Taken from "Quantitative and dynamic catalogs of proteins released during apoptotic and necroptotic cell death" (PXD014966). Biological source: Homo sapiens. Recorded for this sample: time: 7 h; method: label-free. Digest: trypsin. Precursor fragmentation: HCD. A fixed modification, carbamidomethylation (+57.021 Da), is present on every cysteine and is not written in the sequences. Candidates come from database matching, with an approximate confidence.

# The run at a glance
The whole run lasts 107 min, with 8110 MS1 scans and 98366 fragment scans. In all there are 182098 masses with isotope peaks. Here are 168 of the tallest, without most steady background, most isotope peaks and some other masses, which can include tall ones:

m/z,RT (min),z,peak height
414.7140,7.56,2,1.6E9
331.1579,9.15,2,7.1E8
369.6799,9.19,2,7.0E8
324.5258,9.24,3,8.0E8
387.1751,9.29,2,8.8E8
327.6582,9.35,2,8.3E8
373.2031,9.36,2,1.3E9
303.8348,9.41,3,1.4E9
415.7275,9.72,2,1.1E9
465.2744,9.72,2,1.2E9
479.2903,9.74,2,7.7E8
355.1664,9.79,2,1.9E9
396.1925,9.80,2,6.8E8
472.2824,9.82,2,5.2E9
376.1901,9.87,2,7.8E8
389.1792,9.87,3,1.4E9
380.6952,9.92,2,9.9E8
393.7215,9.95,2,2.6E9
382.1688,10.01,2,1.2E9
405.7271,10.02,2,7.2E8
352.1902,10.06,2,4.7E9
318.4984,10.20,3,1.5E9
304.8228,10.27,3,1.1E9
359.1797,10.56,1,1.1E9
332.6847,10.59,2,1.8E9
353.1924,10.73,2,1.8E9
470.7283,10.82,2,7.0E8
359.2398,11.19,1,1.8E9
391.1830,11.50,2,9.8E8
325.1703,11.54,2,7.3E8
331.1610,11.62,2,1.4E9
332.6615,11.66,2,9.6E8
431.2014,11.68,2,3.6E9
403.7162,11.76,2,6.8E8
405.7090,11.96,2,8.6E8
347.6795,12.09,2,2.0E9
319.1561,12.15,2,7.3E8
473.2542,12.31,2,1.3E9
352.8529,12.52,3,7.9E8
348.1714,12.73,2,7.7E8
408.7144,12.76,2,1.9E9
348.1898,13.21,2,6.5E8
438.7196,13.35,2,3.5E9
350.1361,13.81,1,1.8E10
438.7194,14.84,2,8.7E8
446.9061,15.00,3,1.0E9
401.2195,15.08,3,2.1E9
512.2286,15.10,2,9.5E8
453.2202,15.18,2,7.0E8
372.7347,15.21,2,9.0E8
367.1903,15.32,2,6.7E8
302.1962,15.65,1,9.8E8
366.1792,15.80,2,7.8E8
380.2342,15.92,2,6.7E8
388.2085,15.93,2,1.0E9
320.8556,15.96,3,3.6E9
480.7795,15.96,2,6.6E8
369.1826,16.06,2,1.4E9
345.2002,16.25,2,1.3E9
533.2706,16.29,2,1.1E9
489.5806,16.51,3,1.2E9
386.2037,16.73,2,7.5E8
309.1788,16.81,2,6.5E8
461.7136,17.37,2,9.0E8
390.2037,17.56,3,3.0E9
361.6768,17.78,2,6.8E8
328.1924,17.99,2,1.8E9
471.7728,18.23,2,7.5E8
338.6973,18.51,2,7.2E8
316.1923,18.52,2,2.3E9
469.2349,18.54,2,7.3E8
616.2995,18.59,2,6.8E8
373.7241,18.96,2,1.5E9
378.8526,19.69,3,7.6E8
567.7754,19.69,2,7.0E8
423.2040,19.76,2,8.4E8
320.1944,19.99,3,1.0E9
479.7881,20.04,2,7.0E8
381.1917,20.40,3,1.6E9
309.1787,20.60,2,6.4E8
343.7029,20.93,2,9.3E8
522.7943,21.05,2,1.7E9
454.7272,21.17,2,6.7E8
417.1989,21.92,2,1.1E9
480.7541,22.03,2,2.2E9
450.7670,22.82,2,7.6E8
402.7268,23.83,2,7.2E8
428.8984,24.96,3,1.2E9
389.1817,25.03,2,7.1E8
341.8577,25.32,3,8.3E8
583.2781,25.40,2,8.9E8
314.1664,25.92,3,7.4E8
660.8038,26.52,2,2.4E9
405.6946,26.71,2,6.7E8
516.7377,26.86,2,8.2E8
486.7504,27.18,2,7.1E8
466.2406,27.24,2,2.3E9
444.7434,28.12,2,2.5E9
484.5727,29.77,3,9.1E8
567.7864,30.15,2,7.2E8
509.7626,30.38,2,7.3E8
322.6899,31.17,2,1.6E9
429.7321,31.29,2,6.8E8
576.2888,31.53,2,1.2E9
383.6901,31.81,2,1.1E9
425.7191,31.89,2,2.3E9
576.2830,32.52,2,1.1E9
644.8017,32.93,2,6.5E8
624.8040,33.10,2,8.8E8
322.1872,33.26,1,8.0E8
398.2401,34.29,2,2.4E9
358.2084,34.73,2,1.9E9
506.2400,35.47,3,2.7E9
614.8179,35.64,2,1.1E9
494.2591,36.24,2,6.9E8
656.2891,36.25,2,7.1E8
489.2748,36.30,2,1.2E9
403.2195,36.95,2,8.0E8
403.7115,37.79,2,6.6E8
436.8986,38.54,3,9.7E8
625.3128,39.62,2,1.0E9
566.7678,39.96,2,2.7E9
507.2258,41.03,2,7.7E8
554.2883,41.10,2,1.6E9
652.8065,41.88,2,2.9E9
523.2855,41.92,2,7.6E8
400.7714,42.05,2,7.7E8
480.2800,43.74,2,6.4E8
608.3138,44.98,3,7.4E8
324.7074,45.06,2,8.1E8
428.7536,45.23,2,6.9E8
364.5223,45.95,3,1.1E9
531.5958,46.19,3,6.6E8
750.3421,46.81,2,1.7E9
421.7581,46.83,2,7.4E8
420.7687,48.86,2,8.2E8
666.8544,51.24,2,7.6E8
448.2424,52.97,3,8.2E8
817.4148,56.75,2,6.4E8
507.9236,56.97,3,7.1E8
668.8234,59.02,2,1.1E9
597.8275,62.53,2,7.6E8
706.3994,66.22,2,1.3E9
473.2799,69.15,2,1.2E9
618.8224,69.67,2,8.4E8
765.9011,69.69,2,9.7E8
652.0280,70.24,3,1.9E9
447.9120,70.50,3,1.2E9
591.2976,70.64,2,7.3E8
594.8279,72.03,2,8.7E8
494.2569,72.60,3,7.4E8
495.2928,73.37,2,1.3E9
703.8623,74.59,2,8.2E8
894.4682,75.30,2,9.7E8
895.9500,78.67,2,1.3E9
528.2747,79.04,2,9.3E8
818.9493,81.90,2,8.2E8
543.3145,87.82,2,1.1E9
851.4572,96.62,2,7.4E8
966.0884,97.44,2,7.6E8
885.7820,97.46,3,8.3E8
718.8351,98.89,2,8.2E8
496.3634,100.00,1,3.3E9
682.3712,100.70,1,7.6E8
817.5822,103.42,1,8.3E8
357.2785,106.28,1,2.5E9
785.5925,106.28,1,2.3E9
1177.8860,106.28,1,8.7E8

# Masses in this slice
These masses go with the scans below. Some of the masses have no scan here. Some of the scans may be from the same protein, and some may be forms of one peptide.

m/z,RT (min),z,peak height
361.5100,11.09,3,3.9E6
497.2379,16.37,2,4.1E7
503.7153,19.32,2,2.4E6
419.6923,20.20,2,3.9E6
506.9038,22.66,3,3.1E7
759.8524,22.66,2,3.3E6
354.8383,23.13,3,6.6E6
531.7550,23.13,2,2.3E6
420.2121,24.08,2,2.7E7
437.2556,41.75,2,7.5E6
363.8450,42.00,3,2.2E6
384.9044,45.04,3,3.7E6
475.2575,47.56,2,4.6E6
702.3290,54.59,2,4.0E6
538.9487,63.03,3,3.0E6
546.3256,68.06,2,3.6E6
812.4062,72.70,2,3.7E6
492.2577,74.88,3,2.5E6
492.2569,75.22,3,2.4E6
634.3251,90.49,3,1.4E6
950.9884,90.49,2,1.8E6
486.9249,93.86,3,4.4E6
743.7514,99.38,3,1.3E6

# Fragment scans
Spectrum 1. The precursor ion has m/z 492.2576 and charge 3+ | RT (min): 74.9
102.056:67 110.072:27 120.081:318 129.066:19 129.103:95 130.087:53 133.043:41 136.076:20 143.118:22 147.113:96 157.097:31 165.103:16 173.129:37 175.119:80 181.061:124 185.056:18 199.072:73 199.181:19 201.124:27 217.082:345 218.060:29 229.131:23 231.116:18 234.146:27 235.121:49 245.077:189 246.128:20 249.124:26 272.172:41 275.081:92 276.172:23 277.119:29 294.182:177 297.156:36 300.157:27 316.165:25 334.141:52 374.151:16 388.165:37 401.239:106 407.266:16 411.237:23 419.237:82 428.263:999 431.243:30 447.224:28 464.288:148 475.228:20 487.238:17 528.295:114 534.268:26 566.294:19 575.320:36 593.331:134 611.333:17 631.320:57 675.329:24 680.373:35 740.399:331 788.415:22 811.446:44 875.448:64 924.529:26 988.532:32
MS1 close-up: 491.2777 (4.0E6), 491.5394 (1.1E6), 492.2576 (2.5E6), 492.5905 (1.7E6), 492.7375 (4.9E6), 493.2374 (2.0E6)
Assignment: VGGCLLSLM(ox)PHFK
Conf.: 99%
From: Rho guanine nucleotide exchange factor 6 (ARHGEF6, Q15052)
Peaks accounted for:
m/z 110.072: immonium H
m/z 120.081: immonium F
m/z 129.103: a2
m/z 130.087: y1-NH3
m/z 133.043: immonium C(cam)
m/z 147.113: y1
m/z 157.097: b2
m/z 275.081: internal GGC
m/z 276.172: y2-H2O
m/z 294.182: y2
m/z 374.151: b4
m/z 388.165: internal GGCL
m/z 431.243: y3
m/z 487.238: b5
m/z 528.295: y4
m/z 611.333: y5-CH4SO
m/z 675.329: y5
m/z 788.415: y6
m/z 811.446: y7-CH4SO
m/z 875.448: y7
m/z 924.529: y8-CH4SO
m/z 988.532: y8

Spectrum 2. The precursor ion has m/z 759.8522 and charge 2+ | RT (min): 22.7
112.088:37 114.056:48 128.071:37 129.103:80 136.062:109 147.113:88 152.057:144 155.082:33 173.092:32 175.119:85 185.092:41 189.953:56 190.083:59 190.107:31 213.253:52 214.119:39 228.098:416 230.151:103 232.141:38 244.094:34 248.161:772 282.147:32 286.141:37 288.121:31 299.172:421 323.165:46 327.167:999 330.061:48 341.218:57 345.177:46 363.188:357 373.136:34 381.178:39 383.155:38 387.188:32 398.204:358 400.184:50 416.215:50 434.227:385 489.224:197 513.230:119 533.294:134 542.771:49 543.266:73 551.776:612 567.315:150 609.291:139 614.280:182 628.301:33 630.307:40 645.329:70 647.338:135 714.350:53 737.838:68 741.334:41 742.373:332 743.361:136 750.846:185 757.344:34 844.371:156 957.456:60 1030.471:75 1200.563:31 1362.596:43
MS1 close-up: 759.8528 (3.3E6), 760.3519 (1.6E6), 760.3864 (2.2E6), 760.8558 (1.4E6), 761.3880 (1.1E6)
Assignment: ATEDQLSERPCGR
Conf.: 99%
From: Rho guanine nucleotide exchange factor 6 (ARHGEF6, Q15052)
Peaks accounted for:
m/z 112.088: immonium R-NH3
m/z 155.082: b2-H2O
m/z 173.092: b2
m/z 175.119: y1
m/z 232.141: y2
m/z 373.136: internal EDQ
m/z 489.224: y4
m/z 542.771: y9-H2O++
m/z 543.266: y9-NH3++
m/z 551.776: y9++
m/z 609.291: y10++
m/z 628.301: y5-NH3
m/z 645.329: y5
m/z 750.846: precursor-H2O++
m/z 757.344: y6-NH3
m/z 844.371: y7-NH3
m/z 957.456: y8-NH3

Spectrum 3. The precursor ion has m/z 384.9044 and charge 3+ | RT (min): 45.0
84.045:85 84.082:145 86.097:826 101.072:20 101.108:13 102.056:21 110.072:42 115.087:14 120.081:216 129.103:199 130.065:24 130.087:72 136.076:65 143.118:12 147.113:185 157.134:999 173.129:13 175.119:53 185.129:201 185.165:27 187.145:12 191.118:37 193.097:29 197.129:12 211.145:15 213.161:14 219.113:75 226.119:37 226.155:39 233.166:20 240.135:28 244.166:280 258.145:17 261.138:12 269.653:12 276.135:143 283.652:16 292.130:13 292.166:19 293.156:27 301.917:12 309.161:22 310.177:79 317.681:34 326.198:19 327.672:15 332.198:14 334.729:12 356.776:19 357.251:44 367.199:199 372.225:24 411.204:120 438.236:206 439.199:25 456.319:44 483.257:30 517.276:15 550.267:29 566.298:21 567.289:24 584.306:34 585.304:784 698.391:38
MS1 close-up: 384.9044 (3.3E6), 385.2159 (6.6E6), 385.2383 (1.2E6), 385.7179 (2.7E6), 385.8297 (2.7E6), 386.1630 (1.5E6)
Assignment: KEPQTLVIPK
Conf.: 99%
From: PRKR-interacting protein 1 (PRKRIP1, Q9H875)
Peaks accounted for:
m/z 84.045: immonium E-H2O
m/z 84.082: immonium K-NH3
m/z 86.097: immonium L/I
m/z 101.072: immonium Q
m/z 101.108: a1
m/z 102.056: immonium E
m/z 129.103: y1-H2O
m/z 130.087: y1-NH3
m/z 147.113: y1
m/z 226.155: y2-H2O
m/z 240.135: b2-H2O
m/z 244.166: y2
m/z 258.145: b2
m/z 283.652: b5-H2O++
m/z 357.251: y3
m/z 456.319: y4
m/z 483.257: b4
m/z 566.298: b5-H2O
m/z 584.306: b5

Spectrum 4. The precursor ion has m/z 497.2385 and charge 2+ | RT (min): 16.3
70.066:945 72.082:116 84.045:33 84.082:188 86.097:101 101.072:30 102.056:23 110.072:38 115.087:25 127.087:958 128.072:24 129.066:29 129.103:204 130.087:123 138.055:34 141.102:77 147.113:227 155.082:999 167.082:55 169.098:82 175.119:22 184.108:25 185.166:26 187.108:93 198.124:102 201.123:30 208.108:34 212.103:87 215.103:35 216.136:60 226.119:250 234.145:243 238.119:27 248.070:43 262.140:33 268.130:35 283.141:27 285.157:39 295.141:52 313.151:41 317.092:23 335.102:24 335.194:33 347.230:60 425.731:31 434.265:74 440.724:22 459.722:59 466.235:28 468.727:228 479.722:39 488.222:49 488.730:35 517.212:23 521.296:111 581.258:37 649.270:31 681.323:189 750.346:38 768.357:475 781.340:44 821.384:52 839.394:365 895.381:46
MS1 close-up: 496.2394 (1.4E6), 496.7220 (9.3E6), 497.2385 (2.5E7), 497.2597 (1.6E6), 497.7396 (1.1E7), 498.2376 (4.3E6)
Assignment: GPASCSSLSK
Conf.: 99%
From: Rho guanine nucleotide exchange factor 6 (ARHGEF6, Q15052)
Peaks accounted for:
m/z 70.066: immonium P
m/z 84.082: immonium K-NH3
m/z 86.097: immonium L/I
m/z 127.087: a2
m/z 129.103: y1-H2O
m/z 130.087: y1-NH3
m/z 141.102: internal PA-CO
m/z 147.113: y1
m/z 155.082: b2
m/z 169.098: internal PA
m/z 198.124: a3
m/z 201.123: internal SL
m/z 208.108: b3-H2O
m/z 216.136: y2-H2O
m/z 226.119: b3
m/z 234.145: y2
m/z 248.070: internal SC
m/z 285.157: a4
m/z 295.141: b4-H2O
m/z 313.151: b4
m/z 317.092: internal SCS-H2O
m/z 335.102: internal SCS
m/z 347.230: y3
m/z 434.265: y4
m/z 459.722: y9-H2O++
m/z 468.727: y9++
m/z 488.730: precursor-NH3++
m/z 521.296: y5
m/z 681.323: y6
m/z 750.346: y7-H2O
m/z 768.357: y7
m/z 821.384: y8-H2O
m/z 839.394: y8

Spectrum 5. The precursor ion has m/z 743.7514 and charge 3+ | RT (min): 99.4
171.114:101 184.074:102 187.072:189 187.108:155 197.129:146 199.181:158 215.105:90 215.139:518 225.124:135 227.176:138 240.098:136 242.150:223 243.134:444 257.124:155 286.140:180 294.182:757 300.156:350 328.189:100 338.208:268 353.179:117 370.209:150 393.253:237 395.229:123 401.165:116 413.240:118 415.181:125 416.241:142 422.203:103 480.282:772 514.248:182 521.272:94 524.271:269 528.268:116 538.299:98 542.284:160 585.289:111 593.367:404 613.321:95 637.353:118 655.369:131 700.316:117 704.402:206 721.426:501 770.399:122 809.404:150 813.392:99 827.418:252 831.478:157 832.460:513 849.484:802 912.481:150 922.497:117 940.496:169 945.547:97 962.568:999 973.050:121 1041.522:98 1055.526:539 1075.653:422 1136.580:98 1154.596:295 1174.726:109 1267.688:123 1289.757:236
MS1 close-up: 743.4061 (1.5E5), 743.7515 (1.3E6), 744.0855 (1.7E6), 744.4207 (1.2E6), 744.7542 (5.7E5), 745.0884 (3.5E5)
Assignment: ELLGELDGIDVLLQQLSVFK
Conf.: 99%
From: Beta-catenin-like protein 1 (CTNNBL1, Q8WYA6)
Peaks accounted for:
m/z 171.114: internal LG
m/z 187.072: internal GE
m/z 187.108: internal SV
m/z 197.129: y3++
m/z 199.181: internal LL-CO
m/z 215.105: internal DV
m/z 215.139: a2
m/z 225.124: b2-H2O
m/z 227.176: internal LL
m/z 242.150: internal LQ
m/z 243.134: b2
m/z 257.124: internal QQ
m/z 286.140: internal LDG
m/z 294.182: y2
m/z 300.156: internal LGE
m/z 328.189: internal IDV
m/z 338.208: b3-H2O
m/z 370.209: internal LQQ
m/z 393.253: y3
m/z 395.229: b4-H2O
m/z 401.165: internal DGID
m/z 413.240: b4
m/z 415.181: internal GELD
m/z 416.241: y7-H2O++
m/z 480.282: y4
m/z 524.271: b5-H2O
m/z 542.284: b5
m/z 593.367: y5
m/z 637.353: b6-H2O
m/z 655.369: b6
m/z 704.402: y6-NH3
m/z 721.426: y6
m/z 770.399: b7
m/z 809.404: b8-H2O
m/z 827.418: b8
m/z 831.478: y7-H2O
m/z 832.460: y7-NH3
m/z 849.484: y7
m/z 922.497: b9-H2O
m/z 940.496: b9
m/z 945.547: y8-NH3
m/z 962.568: y8
m/z 1055.526: b10
m/z 1075.653: y9
m/z 1136.580: b11-H2O
m/z 1154.596: b11
m/z 1174.726: y10
m/z 1267.688: b12
m/z 1289.757: y11

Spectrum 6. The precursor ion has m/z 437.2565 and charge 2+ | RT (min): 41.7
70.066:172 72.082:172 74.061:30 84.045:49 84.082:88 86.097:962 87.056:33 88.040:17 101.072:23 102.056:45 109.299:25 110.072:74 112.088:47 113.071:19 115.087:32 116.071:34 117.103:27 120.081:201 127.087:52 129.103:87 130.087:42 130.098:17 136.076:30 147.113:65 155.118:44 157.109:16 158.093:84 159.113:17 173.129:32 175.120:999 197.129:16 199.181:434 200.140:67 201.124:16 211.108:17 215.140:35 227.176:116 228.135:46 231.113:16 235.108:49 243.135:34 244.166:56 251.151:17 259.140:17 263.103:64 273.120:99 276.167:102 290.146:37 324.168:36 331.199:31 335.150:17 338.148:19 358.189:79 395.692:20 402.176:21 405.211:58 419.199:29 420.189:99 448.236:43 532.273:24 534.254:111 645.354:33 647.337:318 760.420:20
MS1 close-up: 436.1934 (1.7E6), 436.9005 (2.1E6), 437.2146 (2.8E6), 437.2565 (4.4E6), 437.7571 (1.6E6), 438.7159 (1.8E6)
Assignment: LIIEETR
Conf.: 99%
From: Rho guanine nucleotide exchange factor 6 (ARHGEF6, Q15052)
Peaks accounted for:
m/z 74.061: immonium T
m/z 84.045: immonium E-H2O
m/z 86.097: immonium L/I
m/z 102.056: immonium E
m/z 112.088: immonium R-NH3
m/z 157.109: y1-H2O
m/z 158.093: y1-NH3
m/z 175.120: y1
m/z 199.181: a2
m/z 215.140: internal IE-CO
m/z 227.176: b2
m/z 243.135: internal IE
m/z 259.140: y2-NH3
m/z 276.167: y2
m/z 405.211: y3
m/z 534.254: y4
m/z 647.337: y5
m/z 760.420: y6

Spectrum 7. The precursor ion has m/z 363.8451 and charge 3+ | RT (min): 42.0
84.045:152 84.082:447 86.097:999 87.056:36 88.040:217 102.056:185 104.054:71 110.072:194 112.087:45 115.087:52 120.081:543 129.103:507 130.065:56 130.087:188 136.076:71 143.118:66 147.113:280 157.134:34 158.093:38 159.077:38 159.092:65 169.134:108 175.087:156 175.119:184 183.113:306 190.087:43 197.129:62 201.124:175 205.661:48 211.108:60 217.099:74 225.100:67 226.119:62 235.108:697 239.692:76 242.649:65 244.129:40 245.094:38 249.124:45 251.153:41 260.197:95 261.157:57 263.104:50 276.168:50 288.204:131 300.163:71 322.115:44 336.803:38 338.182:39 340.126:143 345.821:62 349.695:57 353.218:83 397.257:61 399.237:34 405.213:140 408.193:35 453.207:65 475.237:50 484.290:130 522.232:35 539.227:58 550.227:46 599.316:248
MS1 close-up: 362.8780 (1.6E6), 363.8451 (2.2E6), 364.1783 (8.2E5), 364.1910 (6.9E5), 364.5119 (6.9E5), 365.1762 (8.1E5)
Assignment: DFEVDSHIK
Conf.: 99%
From: DENN domain-containing protein 3 (DENND3, A2RUS2)
Peaks accounted for:
m/z 84.045: immonium E-H2O
m/z 84.082: immonium K-NH3
m/z 86.097: immonium L/I
m/z 88.040: a1
m/z 102.056: immonium E
m/z 110.072: immonium H
m/z 120.081: immonium F
m/z 129.103: y1-H2O
m/z 130.087: y1-NH3
m/z 147.113: y1
m/z 225.100: internal SH
m/z 235.108: a2
m/z 242.649: y4++
m/z 245.094: b2-H2O
m/z 251.153: internal HI
m/z 260.197: y2
m/z 263.104: b2
m/z 300.163: y5++
m/z 322.115: internal DSH-H2O
m/z 338.182: internal SHI
m/z 340.126: internal DSH
m/z 349.695: y6++
m/z 397.257: y3
m/z 405.213: y7-H2O++
m/z 453.207: internal DSHI
m/z 484.290: y4
m/z 599.316: y5

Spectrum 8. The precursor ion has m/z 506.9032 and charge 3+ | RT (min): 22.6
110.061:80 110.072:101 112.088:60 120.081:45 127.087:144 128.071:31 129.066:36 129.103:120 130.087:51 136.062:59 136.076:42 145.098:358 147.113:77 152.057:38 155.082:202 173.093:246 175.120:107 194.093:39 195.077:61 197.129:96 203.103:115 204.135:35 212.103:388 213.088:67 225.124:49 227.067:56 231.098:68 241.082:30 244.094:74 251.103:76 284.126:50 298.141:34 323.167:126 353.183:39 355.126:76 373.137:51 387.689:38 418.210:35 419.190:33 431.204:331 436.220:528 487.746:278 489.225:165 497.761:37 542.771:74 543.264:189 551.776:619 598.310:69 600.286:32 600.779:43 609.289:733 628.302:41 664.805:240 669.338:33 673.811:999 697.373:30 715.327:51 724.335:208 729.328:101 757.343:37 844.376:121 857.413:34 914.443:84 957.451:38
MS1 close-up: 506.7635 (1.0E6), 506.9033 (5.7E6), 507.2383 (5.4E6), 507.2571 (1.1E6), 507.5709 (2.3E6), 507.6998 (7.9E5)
The same neutral mass as scan 2, at another charge and at about the same time. Shared peaks include that scan's b2, y1, y4, y9++ and y10++.
Assignment: ATEDQLSERPCGR
Conf.: 99%
From: Rho guanine nucleotide exchange factor 6 (ARHGEF6, Q15052)
Peaks accounted for:
m/z 112.088: immonium R-NH3
m/z 145.098: a2
m/z 155.082: b2-H2O
m/z 173.093: b2
m/z 175.120: y1
m/z 203.103: internal TE-CO
m/z 213.088: internal TE-H2O
m/z 231.098: internal TE
m/z 244.094: internal DQ
m/z 284.126: b3-H2O
m/z 323.167: y5++
m/z 355.126: internal EDQ-H2O
m/z 373.137: internal EDQ
m/z 387.689: y6++
m/z 431.204: y7++
m/z 487.746: y8++
m/z 489.225: y4
m/z 542.771: y9-H2O++
m/z 543.264: y9-NH3++
m/z 551.776: y9++
m/z 600.286: y10-H2O++
m/z 600.779: y10-NH3++
m/z 609.289: y10++
m/z 628.302: y5-NH3
m/z 664.805: y11-H2O++
m/z 673.811: y11++
m/z 715.327: y12-H2O++
m/z 724.335: y12++
m/z 757.343: y6-NH3
m/z 844.376: y7-NH3
m/z 957.451: y8-NH3

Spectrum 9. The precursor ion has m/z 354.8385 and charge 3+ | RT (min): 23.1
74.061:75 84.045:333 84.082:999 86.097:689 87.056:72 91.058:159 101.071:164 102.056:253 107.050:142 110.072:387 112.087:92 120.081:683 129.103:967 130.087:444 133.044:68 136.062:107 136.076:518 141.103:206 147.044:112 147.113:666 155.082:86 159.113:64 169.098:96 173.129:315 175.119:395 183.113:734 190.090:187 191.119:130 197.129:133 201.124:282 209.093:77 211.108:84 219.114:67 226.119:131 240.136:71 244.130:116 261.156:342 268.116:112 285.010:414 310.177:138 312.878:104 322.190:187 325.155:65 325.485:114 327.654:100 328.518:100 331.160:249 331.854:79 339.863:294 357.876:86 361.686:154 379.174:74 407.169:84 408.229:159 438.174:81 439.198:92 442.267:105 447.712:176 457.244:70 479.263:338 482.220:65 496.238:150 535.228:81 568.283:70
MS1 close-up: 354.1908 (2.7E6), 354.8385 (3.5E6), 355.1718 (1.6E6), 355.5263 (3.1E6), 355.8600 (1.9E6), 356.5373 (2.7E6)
Assignment: APGDHQFYK
Conf.: 99%
From: DENN domain-containing protein 3 (DENND3, A2RUS2)
Peaks accounted for:
m/z 74.061: y1++
m/z 84.045: immonium Q-NH3
m/z 84.082: immonium K-NH3
m/z 101.071: immonium Q
m/z 110.072: immonium H
m/z 120.081: immonium F
m/z 129.103: y1-H2O
m/z 130.087: y1-NH3
m/z 136.076: immonium Y
m/z 141.103: a2
m/z 147.113: y1
m/z 169.098: b2
m/z 226.119: b3
m/z 310.177: y2
m/z 331.160: y8+++
m/z 361.686: y5++
m/z 407.169: internal PGDH
m/z 438.174: internal GDHQ
m/z 439.198: y7-NH3++
m/z 447.712: y7++
m/z 457.244: y3
m/z 496.238: y8++
m/z 535.228: internal PGDHQ
m/z 568.283: y4-NH3

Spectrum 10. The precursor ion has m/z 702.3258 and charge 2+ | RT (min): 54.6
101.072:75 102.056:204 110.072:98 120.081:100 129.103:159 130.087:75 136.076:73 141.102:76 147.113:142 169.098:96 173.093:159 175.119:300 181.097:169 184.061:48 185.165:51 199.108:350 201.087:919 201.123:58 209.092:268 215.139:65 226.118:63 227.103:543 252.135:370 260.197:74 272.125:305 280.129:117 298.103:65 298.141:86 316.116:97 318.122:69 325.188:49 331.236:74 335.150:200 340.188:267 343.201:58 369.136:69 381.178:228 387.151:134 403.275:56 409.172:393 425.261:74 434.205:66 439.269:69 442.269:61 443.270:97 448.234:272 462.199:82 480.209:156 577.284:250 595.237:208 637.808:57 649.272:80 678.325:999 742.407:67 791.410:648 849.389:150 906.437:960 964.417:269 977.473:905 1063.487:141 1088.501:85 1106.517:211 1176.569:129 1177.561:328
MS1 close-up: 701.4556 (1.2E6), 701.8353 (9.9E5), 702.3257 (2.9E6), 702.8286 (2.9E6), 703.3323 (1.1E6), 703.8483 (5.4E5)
Assignment: EPAEADITELCR
Conf.: 99%
From: Biogenesis of lysosome-related organelles complex 1 subunit 2 (BLOC1S2, Q6QNY1)
Peaks accounted for:
m/z 102.056: a1
m/z 141.102: internal PA-CO
m/z 169.098: internal PA
m/z 173.093: internal AE-CO
m/z 175.119: y1
m/z 199.108: a2
m/z 201.087: internal AE
m/z 209.092: b2-H2O
m/z 215.139: internal IT
m/z 227.103: b2
m/z 272.125: internal AEA
m/z 280.129: b3-H2O
m/z 298.103: internal EAD-H2O
m/z 298.141: b3
m/z 316.116: internal EAD
m/z 318.122: y2-NH3
m/z 335.150: y2
m/z 387.151: internal AEAD
m/z 409.172: b4-H2O
m/z 448.234: y3
m/z 480.209: b5-H2O
m/z 595.237: b6-H2O
m/z 637.808: y11++
m/z 678.325: y5
m/z 791.410: y6
m/z 906.437: y7
m/z 977.473: y8
m/z 1088.501: y9-H2O
m/z 1106.517: y9
m/z 1177.561: y10

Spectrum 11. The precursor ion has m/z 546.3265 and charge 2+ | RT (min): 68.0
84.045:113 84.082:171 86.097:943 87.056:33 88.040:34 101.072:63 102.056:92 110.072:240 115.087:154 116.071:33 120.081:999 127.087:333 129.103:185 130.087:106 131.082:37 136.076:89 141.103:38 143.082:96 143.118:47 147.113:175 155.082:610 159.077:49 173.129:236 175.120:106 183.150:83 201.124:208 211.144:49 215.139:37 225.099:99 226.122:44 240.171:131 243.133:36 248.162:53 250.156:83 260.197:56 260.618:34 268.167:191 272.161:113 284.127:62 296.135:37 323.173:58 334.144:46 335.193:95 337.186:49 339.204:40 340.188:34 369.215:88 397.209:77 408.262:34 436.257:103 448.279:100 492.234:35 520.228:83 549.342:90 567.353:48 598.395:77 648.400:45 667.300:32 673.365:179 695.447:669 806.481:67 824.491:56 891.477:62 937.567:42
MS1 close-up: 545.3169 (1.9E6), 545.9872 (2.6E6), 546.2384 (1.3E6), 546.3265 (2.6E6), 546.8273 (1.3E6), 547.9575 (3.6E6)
Assignment: GPLEPPQIIK
Conf.: 99%
From: Rho guanine nucleotide exchange factor 6 (ARHGEF6, Q15052)
Peaks accounted for:
m/z 84.045: immonium E-H2O
m/z 84.082: immonium K-NH3
m/z 86.097: immonium L/I
m/z 101.072: immonium Q
m/z 102.056: immonium E
m/z 127.087: a2
m/z 129.103: y1-H2O
m/z 130.087: y1-NH3
m/z 147.113: y1
m/z 155.082: b2
m/z 183.150: internal PL-CO
m/z 211.144: internal PL
m/z 215.139: internal LE-CO
m/z 226.122: internal PQ
m/z 240.171: a3
m/z 243.133: internal LE
m/z 250.156: b3-H2O
m/z 260.197: y2
m/z 268.167: b3
m/z 323.173: internal PPQ
m/z 339.204: internal PQI
m/z 340.188: internal PLE
m/z 369.215: a4
m/z 397.209: b4
m/z 436.257: internal PPQI
m/z 549.342: internal PPQII
m/z 598.395: y5
m/z 695.447: y6
m/z 806.481: y7-H2O
m/z 824.491: y7
m/z 937.567: y8

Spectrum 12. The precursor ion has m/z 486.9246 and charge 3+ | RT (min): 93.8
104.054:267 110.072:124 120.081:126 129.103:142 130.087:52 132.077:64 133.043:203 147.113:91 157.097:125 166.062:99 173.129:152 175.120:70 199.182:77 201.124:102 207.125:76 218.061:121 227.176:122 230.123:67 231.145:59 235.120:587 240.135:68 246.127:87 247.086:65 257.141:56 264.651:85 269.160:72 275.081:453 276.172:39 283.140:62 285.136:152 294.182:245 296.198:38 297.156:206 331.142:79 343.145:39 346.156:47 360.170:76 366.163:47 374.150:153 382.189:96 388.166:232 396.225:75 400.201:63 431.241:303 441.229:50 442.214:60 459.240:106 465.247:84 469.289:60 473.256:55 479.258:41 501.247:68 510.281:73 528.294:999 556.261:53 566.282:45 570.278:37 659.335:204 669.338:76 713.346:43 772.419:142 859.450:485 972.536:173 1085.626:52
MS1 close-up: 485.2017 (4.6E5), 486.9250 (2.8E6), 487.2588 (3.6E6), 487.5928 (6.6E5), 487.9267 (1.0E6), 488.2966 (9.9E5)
Relative to scan 1, the neutral mass is about 16.00 Da lighter. Recurring here: that scan's b2, b4, y1, y2, y3 and y4. Moved by the same mass: that scan's y5 to 659.335, y6 to 772.419, y7 to 859.450, y8 to 972.536.
Assignment: VGGCLLSLMPHFK
Conf.: 99%
From: Rho guanine nucleotide exchange factor 6 (ARHGEF6, Q15052)
Peaks accounted for:
m/z 104.054: immonium M
m/z 110.072: immonium H
m/z 120.081: immonium F
m/z 129.103: a2
m/z 130.087: y1-NH3
m/z 133.043: immonium C(cam)
m/z 147.113: y1
m/z 157.097: b2
m/z 173.129: internal LS-CO
m/z 199.182: internal LL-CO
m/z 201.124: internal LS
m/z 207.125: internal PH-CO
m/z 218.061: internal GC
m/z 227.176: internal LL
m/z 235.120: internal PH
m/z 257.141: internal HF-CO
m/z 264.651: y4++
m/z 275.081: internal GGC
m/z 276.172: y2-H2O
m/z 285.136: internal HF
m/z 294.182: y2
m/z 331.142: internal GCL
m/z 346.156: a4
m/z 366.163: internal MPH
m/z 374.150: b4
m/z 382.189: internal PHF
m/z 388.166: internal GGCL
m/z 431.241: y3
m/z 510.281: y4-H2O
m/z 528.294: y4
m/z 659.335: y5
m/z 669.338: b7-H2O
m/z 772.419: y6
m/z 859.450: y7
m/z 972.536: y8
m/z 1085.626: y9

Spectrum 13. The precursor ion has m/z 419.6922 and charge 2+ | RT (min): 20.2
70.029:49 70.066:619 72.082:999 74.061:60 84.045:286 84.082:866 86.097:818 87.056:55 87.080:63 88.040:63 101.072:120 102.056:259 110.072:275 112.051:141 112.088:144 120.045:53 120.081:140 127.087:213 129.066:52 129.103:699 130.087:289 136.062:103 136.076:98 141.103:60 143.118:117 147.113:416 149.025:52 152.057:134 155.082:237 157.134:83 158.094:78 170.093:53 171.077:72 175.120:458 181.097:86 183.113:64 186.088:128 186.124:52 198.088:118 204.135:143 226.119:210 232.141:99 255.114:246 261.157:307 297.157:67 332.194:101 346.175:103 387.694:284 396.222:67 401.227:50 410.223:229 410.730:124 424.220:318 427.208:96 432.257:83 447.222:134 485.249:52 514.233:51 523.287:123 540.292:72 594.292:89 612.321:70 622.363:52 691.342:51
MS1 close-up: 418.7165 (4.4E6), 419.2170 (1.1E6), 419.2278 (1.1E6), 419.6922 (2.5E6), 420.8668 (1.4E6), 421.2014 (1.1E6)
Assignment: M(ox)PFDANK
Conf.: 99%
From: Beta-catenin-like protein 1 (CTNNBL1, Q8WYA6)
Peaks accounted for:
m/z 70.066: immonium P
m/z 84.082: immonium K-NH3
m/z 87.056: immonium N
m/z 88.040: immonium D
m/z 120.081: immonium F
m/z 129.103: y1-H2O
m/z 130.087: y1-NH3
m/z 147.113: y1
m/z 181.097: b2-CH4SO
m/z 261.157: y2
m/z 332.194: y3
m/z 346.175: y6++
m/z 387.694: precursor-CH4SO++
m/z 447.222: y4
m/z 514.233: b5-CH4SO
m/z 594.292: y5
m/z 691.342: y6

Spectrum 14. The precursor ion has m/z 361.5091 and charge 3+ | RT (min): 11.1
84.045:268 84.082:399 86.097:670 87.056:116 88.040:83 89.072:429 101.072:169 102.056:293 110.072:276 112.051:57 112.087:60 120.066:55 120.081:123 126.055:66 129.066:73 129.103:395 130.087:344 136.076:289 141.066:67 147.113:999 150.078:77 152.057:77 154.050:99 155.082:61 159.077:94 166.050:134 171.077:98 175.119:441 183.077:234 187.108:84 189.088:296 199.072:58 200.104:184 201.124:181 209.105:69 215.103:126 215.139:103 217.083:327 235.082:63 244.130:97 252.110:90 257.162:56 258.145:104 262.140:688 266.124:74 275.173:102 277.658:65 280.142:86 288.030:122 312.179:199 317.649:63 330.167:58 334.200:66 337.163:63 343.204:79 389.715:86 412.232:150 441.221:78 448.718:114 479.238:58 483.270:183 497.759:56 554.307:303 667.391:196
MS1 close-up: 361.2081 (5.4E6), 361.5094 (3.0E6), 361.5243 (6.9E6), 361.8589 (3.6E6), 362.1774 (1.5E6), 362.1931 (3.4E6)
Assignment: NHLNYEHR
Conf.: 95%
From: DENN domain-containing protein 3 (DENND3, A2RUS2)
Peaks accounted for:
m/z 84.045: immonium E-H2O
m/z 86.097: immonium L/I
m/z 87.056: a1
m/z 102.056: immonium E
m/z 110.072: immonium H
m/z 112.087: immonium R-NH3
m/z 136.076: immonium Y
m/z 175.119: y1
m/z 235.082: b2-NH3
m/z 252.110: b2
m/z 312.179: y2
m/z 441.221: y3
m/z 479.238: b4
Likely interfering peptide: AQSELAAHQK/3 at m/z 361.52, with y1 147.113, b2 200.104, y2 275.173, y3 412.232, y4 483.270, y5 554.307, y6 667.391

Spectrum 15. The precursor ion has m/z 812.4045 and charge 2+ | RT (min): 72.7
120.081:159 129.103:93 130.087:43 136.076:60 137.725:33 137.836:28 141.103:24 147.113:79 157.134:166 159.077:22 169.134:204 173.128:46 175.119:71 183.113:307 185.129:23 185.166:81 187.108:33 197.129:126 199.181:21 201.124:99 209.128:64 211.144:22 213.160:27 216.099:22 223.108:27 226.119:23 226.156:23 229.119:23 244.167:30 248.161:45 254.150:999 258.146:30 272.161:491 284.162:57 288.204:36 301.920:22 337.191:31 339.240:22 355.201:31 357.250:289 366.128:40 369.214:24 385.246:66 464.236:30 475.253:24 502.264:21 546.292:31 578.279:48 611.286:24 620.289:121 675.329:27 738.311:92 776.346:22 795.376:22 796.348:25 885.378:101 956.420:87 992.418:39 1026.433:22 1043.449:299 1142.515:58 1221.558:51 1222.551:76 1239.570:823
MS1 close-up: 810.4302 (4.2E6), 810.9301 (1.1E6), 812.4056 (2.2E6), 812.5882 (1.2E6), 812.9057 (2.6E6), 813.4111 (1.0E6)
Assignment: LSAIPVSAFCNSETK
Conf.: 99%
From: Kynurenine--oxoglutarate transaminase 3 (KYAT3, Q6YP21)
Peaks accounted for:
m/z 120.081: immonium F
m/z 129.103: y1-H2O
m/z 130.087: y1-NH3
m/z 147.113: y1
m/z 157.134: internal AI-CO
m/z 159.077: internal SA
m/z 169.134: internal PV-CO
m/z 173.128: a2
m/z 183.113: b2-H2O
m/z 185.129: internal AI
m/z 187.108: internal VS
m/z 197.129: internal PV
m/z 201.124: b2
m/z 211.144: internal IP
m/z 244.167: a3
m/z 248.161: y2
m/z 254.150: b3-H2O
m/z 258.146: internal VSA
m/z 272.161: b3
m/z 284.162: internal PVS
m/z 355.201: internal PVSA
m/z 357.250: a4
m/z 369.214: internal SAIP
m/z 385.246: b4
m/z 464.236: y4
m/z 502.264: internal PVSAF
m/z 578.279: y5
m/z 611.286: y11-H2O++
m/z 620.289: y11++
m/z 738.311: y6
m/z 885.378: y7
m/z 956.420: y8
m/z 1043.449: y9
m/z 1142.515: y10
m/z 1221.558: y11-H2O
m/z 1222.551: y11-NH3
m/z 1239.570: y11

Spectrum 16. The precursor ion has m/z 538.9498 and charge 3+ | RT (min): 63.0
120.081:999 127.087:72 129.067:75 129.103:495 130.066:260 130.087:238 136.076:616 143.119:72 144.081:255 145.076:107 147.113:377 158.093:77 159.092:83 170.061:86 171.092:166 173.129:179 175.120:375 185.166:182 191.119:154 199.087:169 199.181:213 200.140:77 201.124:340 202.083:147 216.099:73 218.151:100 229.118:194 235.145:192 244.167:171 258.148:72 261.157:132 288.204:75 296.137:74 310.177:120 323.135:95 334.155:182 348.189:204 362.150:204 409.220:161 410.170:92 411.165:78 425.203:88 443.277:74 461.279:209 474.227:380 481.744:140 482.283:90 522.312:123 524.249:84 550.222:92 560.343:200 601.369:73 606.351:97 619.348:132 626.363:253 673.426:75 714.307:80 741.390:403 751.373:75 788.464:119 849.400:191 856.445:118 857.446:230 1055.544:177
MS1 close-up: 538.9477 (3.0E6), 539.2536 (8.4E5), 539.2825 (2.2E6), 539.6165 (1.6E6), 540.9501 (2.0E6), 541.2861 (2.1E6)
Assignment: EPNSSAQIDIVISNK
Conf.: 99%
From: Trifunctional purine biosynthetic protein adenosine-3 (GART, P22102)
Peaks accounted for:
m/z 129.103: y1-H2O
m/z 130.087: y1-NH3
m/z 147.113: y1
m/z 261.157: y2
m/z 323.135: b3-H2O
m/z 348.189: y3
m/z 410.170: b4-H2O
m/z 461.279: y4
m/z 560.343: y5
m/z 673.426: y6
m/z 714.307: b7

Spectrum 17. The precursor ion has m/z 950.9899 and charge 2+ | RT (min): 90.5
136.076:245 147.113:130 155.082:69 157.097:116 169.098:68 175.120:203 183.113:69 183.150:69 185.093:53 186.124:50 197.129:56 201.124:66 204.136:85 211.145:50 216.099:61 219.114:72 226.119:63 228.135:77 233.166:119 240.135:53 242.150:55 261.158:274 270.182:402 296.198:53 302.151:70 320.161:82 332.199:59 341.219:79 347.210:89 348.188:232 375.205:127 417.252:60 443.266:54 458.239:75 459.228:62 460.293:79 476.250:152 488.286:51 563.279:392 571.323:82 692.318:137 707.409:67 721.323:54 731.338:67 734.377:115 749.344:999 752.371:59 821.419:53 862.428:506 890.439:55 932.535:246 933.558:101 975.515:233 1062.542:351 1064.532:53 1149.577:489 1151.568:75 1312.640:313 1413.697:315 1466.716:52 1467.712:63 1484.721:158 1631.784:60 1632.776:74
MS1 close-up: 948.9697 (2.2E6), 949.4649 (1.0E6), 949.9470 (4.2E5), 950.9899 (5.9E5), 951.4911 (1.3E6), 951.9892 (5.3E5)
Assignment: GVIFATYSSLIGESQSGGK
Conf.: 99%
From: Protein strawberry notch homolog 1 (SBNO1, A3KN83)
Peaks accounted for:
m/z 136.076: immonium Y
m/z 147.113: y1
m/z 157.097: b2
m/z 183.113: internal SL-H2O
m/z 186.124: y2-H2O
m/z 201.124: internal SL
m/z 204.136: y2
m/z 216.099: internal SQ
m/z 219.114: internal FA
m/z 261.158: y3
m/z 270.182: b3
m/z 302.151: internal FAT-H2O
m/z 320.161: internal FAT
m/z 332.199: internal IFA
m/z 348.188: y4
m/z 417.252: b4
m/z 458.239: y5-H2O
m/z 459.228: y5-NH3
m/z 460.293: a5
m/z 476.250: y5
m/z 488.286: b5
m/z 563.279: y6
m/z 571.323: b6-H2O
m/z 692.318: y7
m/z 731.338: y8-H2O
m/z 749.344: y8
m/z 821.419: b8-H2O
m/z 862.428: y9
m/z 975.515: y10
m/z 1062.542: y11
m/z 1149.577: y12
m/z 1312.640: y13
m/z 1413.697: y14
m/z 1466.716: y15-H2O
m/z 1467.712: y15-NH3
m/z 1484.721: y15
m/z 1631.784: y16
m/z 1632.776: y16 isotope

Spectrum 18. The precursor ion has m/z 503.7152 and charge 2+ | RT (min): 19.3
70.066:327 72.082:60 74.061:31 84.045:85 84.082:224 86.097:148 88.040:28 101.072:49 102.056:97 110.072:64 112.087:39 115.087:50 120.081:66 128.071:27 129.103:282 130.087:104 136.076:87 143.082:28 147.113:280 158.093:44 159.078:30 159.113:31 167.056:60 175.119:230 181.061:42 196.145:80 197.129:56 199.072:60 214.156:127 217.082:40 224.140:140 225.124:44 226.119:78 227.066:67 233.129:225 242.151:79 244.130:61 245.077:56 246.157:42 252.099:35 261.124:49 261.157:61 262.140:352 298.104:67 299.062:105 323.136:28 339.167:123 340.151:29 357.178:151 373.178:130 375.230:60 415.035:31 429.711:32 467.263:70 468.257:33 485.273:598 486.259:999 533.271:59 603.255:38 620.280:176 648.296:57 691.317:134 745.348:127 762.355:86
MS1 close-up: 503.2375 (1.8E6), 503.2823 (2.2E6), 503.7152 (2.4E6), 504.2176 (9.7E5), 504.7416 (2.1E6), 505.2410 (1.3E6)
Assignment: no peptide assigned

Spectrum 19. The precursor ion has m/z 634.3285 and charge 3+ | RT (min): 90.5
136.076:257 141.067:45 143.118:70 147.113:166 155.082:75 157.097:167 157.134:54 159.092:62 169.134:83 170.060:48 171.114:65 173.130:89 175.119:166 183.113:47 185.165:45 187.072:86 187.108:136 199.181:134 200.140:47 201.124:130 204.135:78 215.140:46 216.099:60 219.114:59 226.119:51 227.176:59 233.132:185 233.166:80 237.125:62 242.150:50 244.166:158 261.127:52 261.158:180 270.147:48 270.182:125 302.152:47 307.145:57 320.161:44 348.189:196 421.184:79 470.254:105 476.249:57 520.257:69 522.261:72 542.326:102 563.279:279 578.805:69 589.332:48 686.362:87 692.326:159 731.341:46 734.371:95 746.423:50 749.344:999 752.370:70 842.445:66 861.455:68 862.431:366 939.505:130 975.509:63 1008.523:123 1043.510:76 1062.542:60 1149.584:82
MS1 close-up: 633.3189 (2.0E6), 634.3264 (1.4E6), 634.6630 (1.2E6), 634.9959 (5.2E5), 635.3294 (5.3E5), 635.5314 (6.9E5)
The same neutral mass as scan 17, at another charge and at about the same time. Recurring here: that scan's y5, y6, y7, y8, y9, y10, y11 and y12.
Assignment: GVIFATYSSLIGESQSGGK
Conf.: 99%
From: Protein strawberry notch homolog 1 (SBNO1, A3KN83)
Peaks accounted for:
m/z 136.076: immonium Y
m/z 143.118: internal IG-CO
m/z 147.113: y1
m/z 157.097: b2
m/z 171.114: internal IG
m/z 173.130: internal SL-CO
m/z 183.113: internal SL-H2O
m/z 187.072: internal GE
m/z 187.108: y2-NH3
m/z 199.181: internal LI-CO
m/z 201.124: internal SL
m/z 204.135: y2
m/z 216.099: internal SQ
m/z 219.114: internal FA
m/z 227.176: internal LI
m/z 261.158: y3
m/z 270.182: b3
m/z 302.152: internal FAT-H2O
m/z 320.161: internal FAT
m/z 348.189: y4
m/z 476.249: y5
m/z 563.279: y6
m/z 589.332: b6
m/z 692.326: y7
m/z 731.341: y8-H2O
m/z 749.344: y8
m/z 862.431: y9
m/z 975.509: y10
m/z 1062.542: y11
m/z 1149.584: y12

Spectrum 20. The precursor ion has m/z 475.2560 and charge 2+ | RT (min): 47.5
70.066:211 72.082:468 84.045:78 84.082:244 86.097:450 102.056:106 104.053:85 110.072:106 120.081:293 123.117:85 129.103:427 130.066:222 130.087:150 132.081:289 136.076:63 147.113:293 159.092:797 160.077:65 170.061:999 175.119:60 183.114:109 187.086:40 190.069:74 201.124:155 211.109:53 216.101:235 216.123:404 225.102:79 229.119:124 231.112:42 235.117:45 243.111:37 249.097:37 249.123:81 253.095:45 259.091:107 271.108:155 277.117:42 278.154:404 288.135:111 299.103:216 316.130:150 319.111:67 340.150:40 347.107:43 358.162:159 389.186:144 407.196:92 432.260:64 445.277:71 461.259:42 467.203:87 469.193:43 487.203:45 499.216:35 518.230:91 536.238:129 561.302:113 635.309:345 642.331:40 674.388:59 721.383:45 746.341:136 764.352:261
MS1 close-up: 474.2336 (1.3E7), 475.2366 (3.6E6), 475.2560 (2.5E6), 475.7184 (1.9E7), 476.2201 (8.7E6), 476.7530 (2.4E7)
Assignment: EVFEANLK
Conf.: 85%
From: DENN domain-containing protein 3 (DENND3, A2RUS2)
Peaks accounted for:
m/z 72.082: immonium V
m/z 84.045: immonium E-H2O
m/z 84.082: immonium K-NH3
m/z 86.097: immonium L/I
m/z 102.056: a1
m/z 120.081: immonium F
m/z 129.103: y1-H2O
m/z 130.087: y1-NH3
m/z 147.113: y1
m/z 201.124: a2
m/z 211.109: b2-H2O
m/z 229.119: b2
m/z 445.277: y4
m/z 721.383: y6

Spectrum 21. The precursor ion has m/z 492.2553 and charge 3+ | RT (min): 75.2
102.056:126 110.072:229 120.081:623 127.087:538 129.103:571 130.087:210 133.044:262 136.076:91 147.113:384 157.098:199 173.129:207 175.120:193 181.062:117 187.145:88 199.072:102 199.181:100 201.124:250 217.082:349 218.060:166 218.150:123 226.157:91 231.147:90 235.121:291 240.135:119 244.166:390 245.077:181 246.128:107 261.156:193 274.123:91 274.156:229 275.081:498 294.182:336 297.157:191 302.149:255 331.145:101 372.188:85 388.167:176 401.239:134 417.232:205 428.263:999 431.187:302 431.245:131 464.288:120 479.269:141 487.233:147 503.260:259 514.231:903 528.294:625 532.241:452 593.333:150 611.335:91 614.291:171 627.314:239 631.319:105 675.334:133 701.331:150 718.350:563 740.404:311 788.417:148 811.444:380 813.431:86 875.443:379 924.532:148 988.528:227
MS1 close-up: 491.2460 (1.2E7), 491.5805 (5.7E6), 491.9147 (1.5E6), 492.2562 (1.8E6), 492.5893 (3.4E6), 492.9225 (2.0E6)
Same precursor as scan 1 and at about the same time. The peaks in common include scan 1's y1, y2, y3, y4, y5, y6, y7 and y8.
Assignment: VGGCLLSLM(ox)PHFK
Conf.: 99%
From: Rho guanine nucleotide exchange factor 6 (ARHGEF6, Q15052)
Peaks accounted for:
m/z 110.072: immonium H
m/z 120.081: immonium F
m/z 129.103: a2
m/z 130.087: y1-NH3
m/z 133.044: immonium C(cam)
m/z 147.113: y1
m/z 157.098: b2
m/z 275.081: internal GGC
m/z 294.182: y2
m/z 331.145: internal GCL
m/z 388.167: internal GGCL
m/z 431.245: y3
m/z 487.233: b5
m/z 528.294: y4
m/z 611.335: y5-CH4SO
m/z 631.319: y10++
m/z 675.334: y5
m/z 788.417: y6
m/z 811.444: y7-CH4SO
m/z 875.443: y7
m/z 924.532: y8-CH4SO
m/z 988.528: y8

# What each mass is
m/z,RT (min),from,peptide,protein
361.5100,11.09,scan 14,NHLNYEHR,DENND3
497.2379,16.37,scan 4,GPASCSSLSK,ARHGEF6
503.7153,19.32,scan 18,unknown,-
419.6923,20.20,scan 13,M(ox)PFDANK,CTNNBL1
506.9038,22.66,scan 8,ATEDQLSERPCGR,ARHGEF6
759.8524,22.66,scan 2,ATEDQLSERPCGR,ARHGEF6
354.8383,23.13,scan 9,APGDHQFYK,DENND3
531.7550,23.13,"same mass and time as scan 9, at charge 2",APGDHQFYK,DENND3
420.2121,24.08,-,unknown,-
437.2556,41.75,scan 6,LIIEETR,ARHGEF6
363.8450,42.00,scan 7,DFEVDSHIK,DENND3
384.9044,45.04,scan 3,KEPQTLVIPK,PRKRIP1
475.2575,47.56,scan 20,EVFEANLK,DENND3
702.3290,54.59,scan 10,EPAEADITELCR,BLOC1S2
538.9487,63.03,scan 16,EPNSSAQIDIVISNK,GART
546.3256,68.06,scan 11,GPLEPPQIIK,ARHGEF6
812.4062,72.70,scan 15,LSAIPVSAFCNSETK,KYAT3
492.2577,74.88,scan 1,VGGCLLSLM(ox)PHFK,ARHGEF6
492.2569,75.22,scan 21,VGGCLLSLM(ox)PHFK,ARHGEF6
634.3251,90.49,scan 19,GVIFATYSSLIGESQSGGK,SBNO1
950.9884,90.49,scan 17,GVIFATYSSLIGESQSGGK,SBNO1
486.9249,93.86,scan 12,VGGCLLSLMPHFK,ARHGEF6
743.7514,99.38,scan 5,ELLGELDGIDVLLQQLSVFK,CTNNBL1

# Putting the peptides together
- Scans 1, 2, 4, 6, 8, 11, 12 and 21: 5 peptides of Rho guanine nucleotide exchange factor 6 (ARHGEF6, Q15052). These scans cover residues 109-121, 316-328, 549-558, 578-587 and 696-702 of its 776 residues.
- Scans 5 and 13: 2 peptides of Beta-catenin-like protein 1 (CTNNBL1, Q8WYA6). These scans cover residues 253-259 and 278-297 of its 563 residues.
- Scans 7, 9, 14 and 20: 4 peptides of DENN domain-containing protein 3 (DENND3, A2RUS2). These scans cover residues 138-146, 375-382, 394-402 and 791-798 of its 1198 residues.